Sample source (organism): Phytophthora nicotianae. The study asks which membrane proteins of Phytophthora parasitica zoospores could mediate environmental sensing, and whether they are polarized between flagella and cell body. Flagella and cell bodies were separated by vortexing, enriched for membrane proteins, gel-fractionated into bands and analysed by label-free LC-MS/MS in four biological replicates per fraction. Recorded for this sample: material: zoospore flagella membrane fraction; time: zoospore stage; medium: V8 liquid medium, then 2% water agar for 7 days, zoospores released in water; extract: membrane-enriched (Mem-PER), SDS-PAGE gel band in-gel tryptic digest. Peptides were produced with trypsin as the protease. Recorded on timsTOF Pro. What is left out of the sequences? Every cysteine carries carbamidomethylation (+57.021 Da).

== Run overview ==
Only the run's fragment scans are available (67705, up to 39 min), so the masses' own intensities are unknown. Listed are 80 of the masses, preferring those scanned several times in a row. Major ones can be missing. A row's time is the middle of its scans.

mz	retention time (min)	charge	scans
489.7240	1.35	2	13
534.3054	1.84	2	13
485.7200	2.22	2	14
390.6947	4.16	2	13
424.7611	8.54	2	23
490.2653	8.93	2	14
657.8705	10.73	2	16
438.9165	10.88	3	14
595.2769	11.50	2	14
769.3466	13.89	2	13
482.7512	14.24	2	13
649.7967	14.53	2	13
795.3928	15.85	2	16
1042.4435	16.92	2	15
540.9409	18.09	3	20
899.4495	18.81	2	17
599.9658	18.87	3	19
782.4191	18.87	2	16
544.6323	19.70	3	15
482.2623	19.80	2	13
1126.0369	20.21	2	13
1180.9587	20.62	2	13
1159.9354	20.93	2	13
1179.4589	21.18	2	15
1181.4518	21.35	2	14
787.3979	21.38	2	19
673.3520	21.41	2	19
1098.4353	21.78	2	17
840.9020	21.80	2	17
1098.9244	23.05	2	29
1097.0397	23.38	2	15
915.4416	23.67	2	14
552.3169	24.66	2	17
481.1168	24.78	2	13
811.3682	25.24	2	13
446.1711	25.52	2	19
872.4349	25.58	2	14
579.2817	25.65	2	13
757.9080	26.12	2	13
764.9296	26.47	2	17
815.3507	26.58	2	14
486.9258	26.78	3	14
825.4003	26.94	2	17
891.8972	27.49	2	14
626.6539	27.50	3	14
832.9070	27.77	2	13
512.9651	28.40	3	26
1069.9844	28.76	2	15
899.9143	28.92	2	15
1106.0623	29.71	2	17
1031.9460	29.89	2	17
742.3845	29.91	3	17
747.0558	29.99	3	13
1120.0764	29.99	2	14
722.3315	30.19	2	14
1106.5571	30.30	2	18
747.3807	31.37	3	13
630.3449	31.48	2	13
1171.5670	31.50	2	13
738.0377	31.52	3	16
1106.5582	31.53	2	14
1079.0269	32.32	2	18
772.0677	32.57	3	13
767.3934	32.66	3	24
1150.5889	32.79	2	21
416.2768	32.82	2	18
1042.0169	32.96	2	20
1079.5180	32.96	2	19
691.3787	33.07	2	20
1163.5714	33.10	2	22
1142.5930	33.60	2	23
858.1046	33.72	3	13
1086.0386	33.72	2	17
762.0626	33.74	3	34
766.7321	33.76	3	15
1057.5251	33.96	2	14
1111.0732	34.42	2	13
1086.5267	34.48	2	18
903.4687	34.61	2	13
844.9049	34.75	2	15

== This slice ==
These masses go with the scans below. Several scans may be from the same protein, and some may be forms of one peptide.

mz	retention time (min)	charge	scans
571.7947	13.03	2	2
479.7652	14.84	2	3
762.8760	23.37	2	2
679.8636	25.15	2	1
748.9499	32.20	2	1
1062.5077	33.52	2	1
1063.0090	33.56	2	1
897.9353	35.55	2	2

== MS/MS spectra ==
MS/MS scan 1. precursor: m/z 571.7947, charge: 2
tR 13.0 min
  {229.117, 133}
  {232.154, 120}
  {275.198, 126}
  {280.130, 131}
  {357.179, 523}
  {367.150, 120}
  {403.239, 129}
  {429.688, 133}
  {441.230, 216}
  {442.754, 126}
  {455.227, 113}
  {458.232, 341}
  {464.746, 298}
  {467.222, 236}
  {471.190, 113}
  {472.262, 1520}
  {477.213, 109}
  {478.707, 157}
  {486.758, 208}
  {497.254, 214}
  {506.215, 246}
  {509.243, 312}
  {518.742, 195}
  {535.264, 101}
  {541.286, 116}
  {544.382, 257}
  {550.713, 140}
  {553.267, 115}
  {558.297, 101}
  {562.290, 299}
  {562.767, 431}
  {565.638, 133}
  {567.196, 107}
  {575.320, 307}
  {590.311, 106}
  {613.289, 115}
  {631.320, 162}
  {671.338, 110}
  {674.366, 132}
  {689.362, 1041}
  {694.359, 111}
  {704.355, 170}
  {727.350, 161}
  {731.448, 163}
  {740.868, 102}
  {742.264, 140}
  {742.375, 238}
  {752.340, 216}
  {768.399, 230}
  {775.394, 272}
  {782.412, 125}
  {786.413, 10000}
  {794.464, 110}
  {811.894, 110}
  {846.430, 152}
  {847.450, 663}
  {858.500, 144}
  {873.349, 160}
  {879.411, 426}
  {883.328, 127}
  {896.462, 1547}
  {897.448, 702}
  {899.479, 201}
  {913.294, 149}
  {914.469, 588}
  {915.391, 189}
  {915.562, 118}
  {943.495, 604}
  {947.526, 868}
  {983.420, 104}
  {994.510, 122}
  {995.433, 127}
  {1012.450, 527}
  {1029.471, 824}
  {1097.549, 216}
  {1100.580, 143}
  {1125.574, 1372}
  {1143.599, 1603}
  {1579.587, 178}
Proposed peptides:
  LDQPNTALDR (75%)
What each peak is:
m/z 575.32: y5
m/z 689.36: y6
m/z 786.41: y7
m/z 914.47: y8
m/z 229.12: b2
m/z 357.18: b3
m/z 558.30: y5-NH3
m/z 671.34: y6-H2O
m/z 768.40: y7-H2O
m/z 896.46: y8-H2O
m/z 897.45: y8-NH3

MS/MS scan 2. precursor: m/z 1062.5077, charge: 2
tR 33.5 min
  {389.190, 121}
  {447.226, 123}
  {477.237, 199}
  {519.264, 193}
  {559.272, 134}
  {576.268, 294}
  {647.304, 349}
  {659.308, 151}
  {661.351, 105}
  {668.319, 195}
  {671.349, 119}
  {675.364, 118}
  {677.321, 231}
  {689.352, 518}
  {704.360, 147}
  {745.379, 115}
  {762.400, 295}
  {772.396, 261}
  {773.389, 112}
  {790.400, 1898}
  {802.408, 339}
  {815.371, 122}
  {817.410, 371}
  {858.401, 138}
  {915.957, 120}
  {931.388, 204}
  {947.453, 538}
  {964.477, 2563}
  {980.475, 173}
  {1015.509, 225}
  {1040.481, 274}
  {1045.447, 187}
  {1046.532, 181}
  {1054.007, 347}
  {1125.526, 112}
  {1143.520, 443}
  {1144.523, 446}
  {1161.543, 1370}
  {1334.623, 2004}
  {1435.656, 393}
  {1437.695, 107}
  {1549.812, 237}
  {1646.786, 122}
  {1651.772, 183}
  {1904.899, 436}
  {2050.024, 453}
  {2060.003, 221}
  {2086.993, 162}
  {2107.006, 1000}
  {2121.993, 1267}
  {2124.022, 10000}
Proposed peptides:
  AFLDELTPQEYGIEQQDK (90%)
What each peak is:
m/z 647.30: y5
m/z 817.41: y7
m/z 980.48: y8
m/z 1334.62: y11
m/z 1435.66: y12
m/z 447.23: b4
m/z 576.27: b5
m/z 689.35: b6
m/z 790.40: b7
m/z 1015.51: b9
m/z 659.31: y11-NH3++
m/z 671.35: b6-H2O
m/z 772.40: b7-H2O
m/z 762.40: a7
m/z 1054.01: precursor-NH3++
m/z 2124.02: precursor

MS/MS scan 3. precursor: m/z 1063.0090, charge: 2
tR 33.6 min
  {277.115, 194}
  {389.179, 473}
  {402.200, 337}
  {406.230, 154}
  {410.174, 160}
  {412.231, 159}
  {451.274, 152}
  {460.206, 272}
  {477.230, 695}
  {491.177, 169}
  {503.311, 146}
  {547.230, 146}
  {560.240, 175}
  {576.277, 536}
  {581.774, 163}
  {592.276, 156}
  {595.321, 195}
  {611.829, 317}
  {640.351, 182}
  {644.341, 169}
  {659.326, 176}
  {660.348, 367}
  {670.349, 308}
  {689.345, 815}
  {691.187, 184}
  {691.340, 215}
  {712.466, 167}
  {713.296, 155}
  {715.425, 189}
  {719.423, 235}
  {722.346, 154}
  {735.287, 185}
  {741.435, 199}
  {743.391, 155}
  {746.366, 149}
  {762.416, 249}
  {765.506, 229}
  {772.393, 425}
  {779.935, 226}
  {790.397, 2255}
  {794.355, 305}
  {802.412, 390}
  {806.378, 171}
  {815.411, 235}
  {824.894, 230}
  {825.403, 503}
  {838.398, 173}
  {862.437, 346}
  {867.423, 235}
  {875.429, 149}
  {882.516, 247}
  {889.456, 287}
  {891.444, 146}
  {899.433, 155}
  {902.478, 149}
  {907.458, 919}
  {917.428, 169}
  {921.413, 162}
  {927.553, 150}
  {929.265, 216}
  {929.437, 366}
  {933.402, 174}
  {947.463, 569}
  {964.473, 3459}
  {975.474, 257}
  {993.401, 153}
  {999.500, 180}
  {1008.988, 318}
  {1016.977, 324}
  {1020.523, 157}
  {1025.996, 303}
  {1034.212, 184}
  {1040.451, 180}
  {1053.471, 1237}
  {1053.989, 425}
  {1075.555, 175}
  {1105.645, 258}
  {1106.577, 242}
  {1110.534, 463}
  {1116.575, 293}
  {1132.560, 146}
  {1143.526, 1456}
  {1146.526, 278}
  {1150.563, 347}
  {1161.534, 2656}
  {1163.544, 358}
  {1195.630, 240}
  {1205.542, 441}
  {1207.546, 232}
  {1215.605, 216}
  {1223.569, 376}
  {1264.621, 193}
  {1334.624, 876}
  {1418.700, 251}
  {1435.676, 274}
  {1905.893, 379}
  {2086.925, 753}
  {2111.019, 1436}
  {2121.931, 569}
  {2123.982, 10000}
Proposed peptides:
  AFLDELTPQEYGIEQQDK as its M+1 isotope (25%)
What each peak is:
m/z 1334.62: y11
m/z 1435.68: y12
m/z 1905.89: y16
m/z 576.28: b5
m/z 689.35: b6
m/z 790.40: b7
m/z 772.39: b7-H2O
m/z 1053.99: precursor-NH3++

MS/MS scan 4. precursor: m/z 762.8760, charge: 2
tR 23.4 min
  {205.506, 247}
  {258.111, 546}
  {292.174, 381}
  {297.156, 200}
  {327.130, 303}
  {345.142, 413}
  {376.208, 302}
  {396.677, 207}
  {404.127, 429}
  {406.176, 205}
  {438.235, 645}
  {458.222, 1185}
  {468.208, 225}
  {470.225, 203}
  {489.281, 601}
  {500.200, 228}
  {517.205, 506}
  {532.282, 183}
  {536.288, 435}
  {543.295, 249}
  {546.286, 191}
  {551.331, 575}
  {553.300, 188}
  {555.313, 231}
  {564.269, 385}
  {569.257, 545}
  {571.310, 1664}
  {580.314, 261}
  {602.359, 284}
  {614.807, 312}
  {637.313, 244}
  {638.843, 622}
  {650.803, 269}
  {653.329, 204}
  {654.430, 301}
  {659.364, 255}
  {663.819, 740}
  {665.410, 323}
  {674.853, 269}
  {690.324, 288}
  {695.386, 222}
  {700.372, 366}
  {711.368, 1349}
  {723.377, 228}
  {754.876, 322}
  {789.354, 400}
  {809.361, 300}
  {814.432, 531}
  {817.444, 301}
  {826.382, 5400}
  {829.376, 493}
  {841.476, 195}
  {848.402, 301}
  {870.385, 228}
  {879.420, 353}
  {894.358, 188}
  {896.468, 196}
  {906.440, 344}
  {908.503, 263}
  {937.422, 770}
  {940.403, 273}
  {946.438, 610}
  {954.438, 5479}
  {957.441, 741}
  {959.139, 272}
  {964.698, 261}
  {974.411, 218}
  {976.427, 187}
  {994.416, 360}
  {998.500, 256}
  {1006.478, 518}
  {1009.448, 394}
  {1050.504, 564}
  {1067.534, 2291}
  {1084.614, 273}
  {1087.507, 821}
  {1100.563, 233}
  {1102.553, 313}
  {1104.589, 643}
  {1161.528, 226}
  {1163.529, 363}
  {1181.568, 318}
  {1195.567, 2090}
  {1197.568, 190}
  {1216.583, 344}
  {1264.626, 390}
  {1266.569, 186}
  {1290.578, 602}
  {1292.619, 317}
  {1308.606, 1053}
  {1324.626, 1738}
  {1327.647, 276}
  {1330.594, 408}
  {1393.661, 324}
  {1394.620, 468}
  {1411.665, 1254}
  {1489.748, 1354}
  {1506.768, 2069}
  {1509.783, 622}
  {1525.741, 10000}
Proposed peptides:
  LSEQLQDCLQYK (99%)
What each peak is:
m/z 438.24: y3
m/z 826.38: y6
m/z 954.44: y7
m/z 1067.53: y8
m/z 1195.57: y9
m/z 1324.63: y10
m/z 1411.67: y11
m/z 458.22: b4
m/z 571.31: b5
m/z 974.41: b8
m/z 1087.51: b9
m/z 809.36: y6-NH3
m/z 937.42: y7-NH3
m/z 1050.50: y8-NH3
m/z 1393.66: y11-H2O
m/z 1394.62: y11-NH3
m/z 553.30: b5-H2O
m/z 1197.57: b10-H2O
m/z 946.44: a8
m/z 327.13: int. SEQ-H2O
m/z 345.14: int. SEQ
m/z 404.13: int. QDC
m/z 517.21: int. LQDC

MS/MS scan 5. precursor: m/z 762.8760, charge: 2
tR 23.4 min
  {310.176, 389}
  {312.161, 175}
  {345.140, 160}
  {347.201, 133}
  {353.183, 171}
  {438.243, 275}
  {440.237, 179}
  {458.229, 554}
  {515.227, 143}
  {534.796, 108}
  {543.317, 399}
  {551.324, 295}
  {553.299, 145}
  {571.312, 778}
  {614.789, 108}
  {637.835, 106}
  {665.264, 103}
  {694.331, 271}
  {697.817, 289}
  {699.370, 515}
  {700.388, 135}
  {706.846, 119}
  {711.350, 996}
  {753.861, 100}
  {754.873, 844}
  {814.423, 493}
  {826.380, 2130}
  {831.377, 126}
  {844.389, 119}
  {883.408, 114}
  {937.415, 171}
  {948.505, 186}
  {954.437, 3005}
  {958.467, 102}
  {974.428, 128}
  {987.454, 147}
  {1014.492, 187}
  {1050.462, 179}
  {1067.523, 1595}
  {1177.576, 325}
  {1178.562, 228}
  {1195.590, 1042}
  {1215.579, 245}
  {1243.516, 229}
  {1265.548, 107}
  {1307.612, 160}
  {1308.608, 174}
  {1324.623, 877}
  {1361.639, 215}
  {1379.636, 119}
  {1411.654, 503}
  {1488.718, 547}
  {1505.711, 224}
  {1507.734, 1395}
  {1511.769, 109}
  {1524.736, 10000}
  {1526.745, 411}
The same precursor as scan 4 and at about the same time. The peaks in common include that scan's b8, y3, y6, y7, y8, y9, y10 and y11.
Proposed peptides:
  LSEQLQDCLQYK (99%)
What each peak is:
m/z 310.18: y2
m/z 438.24: y3
m/z 551.32: y4
m/z 711.35: y5
m/z 826.38: y6
m/z 954.44: y7
m/z 1067.52: y8
m/z 1195.59: y9
m/z 1324.62: y10
m/z 1411.65: y11
m/z 458.23: b4
m/z 571.31: b5
m/z 699.37: b6
m/z 974.43: b8
m/z 1215.58: b10
m/z 694.33: y5-NH3
m/z 937.42: y7-NH3
m/z 1177.58: y9-H2O
m/z 1178.56: y9-NH3
m/z 1307.61: y10-NH3
m/z 697.82: y11-NH3++
m/z 312.16: b3-H2O
m/z 553.30: b5-H2O
m/z 543.32: a5
m/z 753.86: precursor-H2O++
m/z 1524.74: precursor
m/z 345.14: int. SEQ
m/z 1308.61: y10-NH3 M+1

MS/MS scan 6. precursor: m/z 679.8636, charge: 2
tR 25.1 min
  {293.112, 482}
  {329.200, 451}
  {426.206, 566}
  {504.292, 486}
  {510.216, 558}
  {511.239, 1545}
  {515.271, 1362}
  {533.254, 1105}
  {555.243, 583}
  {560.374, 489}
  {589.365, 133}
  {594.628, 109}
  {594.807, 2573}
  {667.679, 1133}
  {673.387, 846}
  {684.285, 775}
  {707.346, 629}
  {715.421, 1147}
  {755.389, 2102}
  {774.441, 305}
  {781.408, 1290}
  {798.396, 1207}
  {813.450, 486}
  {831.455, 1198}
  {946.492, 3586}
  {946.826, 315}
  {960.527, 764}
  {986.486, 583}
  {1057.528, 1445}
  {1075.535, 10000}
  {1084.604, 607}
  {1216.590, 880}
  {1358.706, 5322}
Proposed peptides:
  GLIEDGTLGEVQK (98%)
What each peak is:
m/z 673.39: y6
m/z 774.44: y7
m/z 831.46: y8
m/z 946.49: y9
m/z 1075.54: y10
m/z 594.81: y11++
m/z 813.45: y8-H2O
m/z 1057.53: y10-H2O
m/z 781.41: b8-H2O

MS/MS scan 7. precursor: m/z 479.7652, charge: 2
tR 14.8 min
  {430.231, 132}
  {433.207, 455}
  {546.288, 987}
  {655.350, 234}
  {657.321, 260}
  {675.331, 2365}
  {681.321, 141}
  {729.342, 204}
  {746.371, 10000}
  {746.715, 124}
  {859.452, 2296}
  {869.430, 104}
Proposed peptides:
  VLAEIEER (99%)
What each peak is:
m/z 433.21: y3
m/z 546.29: y4
m/z 675.33: y5
m/z 746.37: y6
m/z 859.45: y7
m/z 430.23: y7++
m/z 657.32: y5-H2O
m/z 729.34: y6-NH3

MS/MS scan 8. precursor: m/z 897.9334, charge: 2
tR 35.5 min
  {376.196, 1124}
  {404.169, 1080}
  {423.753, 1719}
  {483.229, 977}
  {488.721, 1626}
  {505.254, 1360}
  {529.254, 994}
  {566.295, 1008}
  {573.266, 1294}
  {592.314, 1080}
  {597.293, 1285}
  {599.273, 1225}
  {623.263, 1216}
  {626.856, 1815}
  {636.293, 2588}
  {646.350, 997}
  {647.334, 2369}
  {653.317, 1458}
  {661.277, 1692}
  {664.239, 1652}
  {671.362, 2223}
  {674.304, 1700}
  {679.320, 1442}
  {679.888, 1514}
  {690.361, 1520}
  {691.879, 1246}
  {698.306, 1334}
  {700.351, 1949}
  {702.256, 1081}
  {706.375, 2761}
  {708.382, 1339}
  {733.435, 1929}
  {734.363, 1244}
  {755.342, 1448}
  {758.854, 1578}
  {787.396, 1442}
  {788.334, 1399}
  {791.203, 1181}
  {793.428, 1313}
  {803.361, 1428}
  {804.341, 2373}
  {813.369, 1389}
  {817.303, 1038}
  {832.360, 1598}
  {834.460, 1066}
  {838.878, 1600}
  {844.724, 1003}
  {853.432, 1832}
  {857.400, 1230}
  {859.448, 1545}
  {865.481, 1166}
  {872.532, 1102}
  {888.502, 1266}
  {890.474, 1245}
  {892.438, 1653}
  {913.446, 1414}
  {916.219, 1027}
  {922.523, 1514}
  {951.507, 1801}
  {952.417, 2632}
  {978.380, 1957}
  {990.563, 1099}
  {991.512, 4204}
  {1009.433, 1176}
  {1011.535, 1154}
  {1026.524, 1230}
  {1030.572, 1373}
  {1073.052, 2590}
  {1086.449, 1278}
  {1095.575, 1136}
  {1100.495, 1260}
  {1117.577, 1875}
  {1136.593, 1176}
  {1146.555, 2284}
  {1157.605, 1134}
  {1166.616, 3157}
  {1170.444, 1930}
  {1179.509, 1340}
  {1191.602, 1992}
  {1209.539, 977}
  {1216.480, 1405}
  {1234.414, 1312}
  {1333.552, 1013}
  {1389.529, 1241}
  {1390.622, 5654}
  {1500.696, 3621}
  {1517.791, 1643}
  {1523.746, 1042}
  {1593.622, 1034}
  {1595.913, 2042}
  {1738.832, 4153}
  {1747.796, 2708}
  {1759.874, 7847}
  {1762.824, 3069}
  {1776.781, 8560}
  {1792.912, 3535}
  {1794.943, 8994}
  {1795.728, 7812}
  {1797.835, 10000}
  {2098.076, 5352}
Proposed peptides: unknown

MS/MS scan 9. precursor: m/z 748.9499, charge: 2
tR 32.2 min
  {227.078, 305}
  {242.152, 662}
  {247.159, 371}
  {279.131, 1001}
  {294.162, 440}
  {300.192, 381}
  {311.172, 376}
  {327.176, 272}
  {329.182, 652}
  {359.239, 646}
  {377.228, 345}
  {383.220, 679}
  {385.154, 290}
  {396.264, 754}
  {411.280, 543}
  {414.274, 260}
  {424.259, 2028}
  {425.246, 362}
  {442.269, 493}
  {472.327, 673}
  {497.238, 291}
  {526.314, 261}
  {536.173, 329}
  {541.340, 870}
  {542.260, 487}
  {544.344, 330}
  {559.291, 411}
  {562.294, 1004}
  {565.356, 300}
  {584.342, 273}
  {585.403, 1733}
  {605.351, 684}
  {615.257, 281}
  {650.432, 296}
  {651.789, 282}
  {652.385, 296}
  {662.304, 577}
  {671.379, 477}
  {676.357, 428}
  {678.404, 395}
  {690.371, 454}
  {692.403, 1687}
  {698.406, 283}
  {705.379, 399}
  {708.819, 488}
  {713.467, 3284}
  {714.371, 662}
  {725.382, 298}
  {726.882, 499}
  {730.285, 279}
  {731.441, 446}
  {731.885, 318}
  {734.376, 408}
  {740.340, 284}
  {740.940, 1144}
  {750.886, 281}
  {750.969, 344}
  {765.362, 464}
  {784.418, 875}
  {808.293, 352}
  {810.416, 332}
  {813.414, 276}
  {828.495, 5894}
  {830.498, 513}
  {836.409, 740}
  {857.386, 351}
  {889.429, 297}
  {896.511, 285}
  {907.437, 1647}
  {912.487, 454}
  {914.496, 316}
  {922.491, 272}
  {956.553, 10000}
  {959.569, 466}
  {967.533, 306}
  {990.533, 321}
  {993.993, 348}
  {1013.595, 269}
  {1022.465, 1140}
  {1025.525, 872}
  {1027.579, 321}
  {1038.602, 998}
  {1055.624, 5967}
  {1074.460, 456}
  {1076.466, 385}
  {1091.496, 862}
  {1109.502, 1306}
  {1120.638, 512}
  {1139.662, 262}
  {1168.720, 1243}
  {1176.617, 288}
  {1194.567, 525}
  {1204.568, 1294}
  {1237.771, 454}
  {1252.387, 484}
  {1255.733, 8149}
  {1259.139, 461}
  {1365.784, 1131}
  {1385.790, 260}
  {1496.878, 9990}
Proposed peptides:
  IQSIVQDQLLLAR (99%)
What each peak is:
m/z 359.24: y3
m/z 472.33: y4
m/z 585.40: y5
m/z 713.47: y6
m/z 828.50: y7
m/z 956.55: y8
m/z 1055.62: y9
m/z 1168.72: y10
m/z 1255.73: y11
m/z 692.40: y12++
m/z 242.15: b2
m/z 329.18: b3
m/z 442.27: b4
m/z 541.34: b5
m/z 784.42: b7
m/z 912.49: b8
m/z 1038.60: y9-NH3
m/z 1365.78: y12-H2O
m/z 311.17: b3-H2O
m/z 424.26: b4-H2O
m/z 425.25: b4-NH3
m/z 1120.64: b10-H2O
m/z 414.27: a4
m/z 1496.88: precursor
m/z 300.19: int. SIV

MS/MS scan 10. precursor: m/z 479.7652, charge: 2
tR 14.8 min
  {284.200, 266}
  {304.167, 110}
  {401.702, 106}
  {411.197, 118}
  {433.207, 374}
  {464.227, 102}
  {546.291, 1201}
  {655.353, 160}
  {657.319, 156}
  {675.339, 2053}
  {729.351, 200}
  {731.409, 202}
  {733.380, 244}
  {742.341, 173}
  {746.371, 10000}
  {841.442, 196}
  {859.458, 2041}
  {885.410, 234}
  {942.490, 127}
Same precursor as scan 7 and at about the same time. Shared peaks include scan 7's y3, y4, y5, y6 and y7.
Proposed peptides:
  VLAEIEER (99%)
What each peak is:
m/z 304.17: y2
m/z 433.21: y3
m/z 546.29: y4
m/z 675.34: y5
m/z 746.37: y6
m/z 859.46: y7
m/z 284.20: b3
m/z 657.32: y5-H2O
m/z 729.35: y6-NH3
m/z 841.44: y7-H2O

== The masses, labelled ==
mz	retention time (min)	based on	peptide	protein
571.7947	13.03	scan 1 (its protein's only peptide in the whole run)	LDQPNTALDR (uncertain)	Tetratricopeptide repeat protein 8 (W2GSK7), if the peptide is right (rests on one peptide)
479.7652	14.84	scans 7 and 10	VLAEIEER	DUF4200 domain-containing protein (A0A0W8D4L5)
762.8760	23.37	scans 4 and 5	LSEQLQDCLQYK	DUF4200 domain-containing protein (A0A0W8D4L5)
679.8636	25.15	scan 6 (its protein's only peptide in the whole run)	GLIEDGTLGEVQK	Lysosomal beta glucosidase (A0A0W8D5S5) (rests on one peptide)
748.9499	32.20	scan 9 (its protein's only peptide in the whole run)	IQSIVQDQLLLAR	FYVE-type domain-containing protein (W2NFB1) (rests on one peptide)
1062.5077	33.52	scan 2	AFLDELTPQEYGIEQQDK	DUF4200 domain-containing protein (A0A0W8D4L5)
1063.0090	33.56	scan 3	AFLDELTPQEYGIEQQDK as its M+1 isotope (only a guess)	DUF4200 domain-containing protein (A0A0W8D4L5), if the peptide is right
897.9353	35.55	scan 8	unassigned	-

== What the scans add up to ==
- Scans 2, 4, 5, 7 and 10: 3 peptides of DUF4200 domain-containing protein (AM588_10003025, A0A0W8D4L5). These scans cover residues 180-209 and 236-243 of its 515 residues. Scan 3 may belong here too.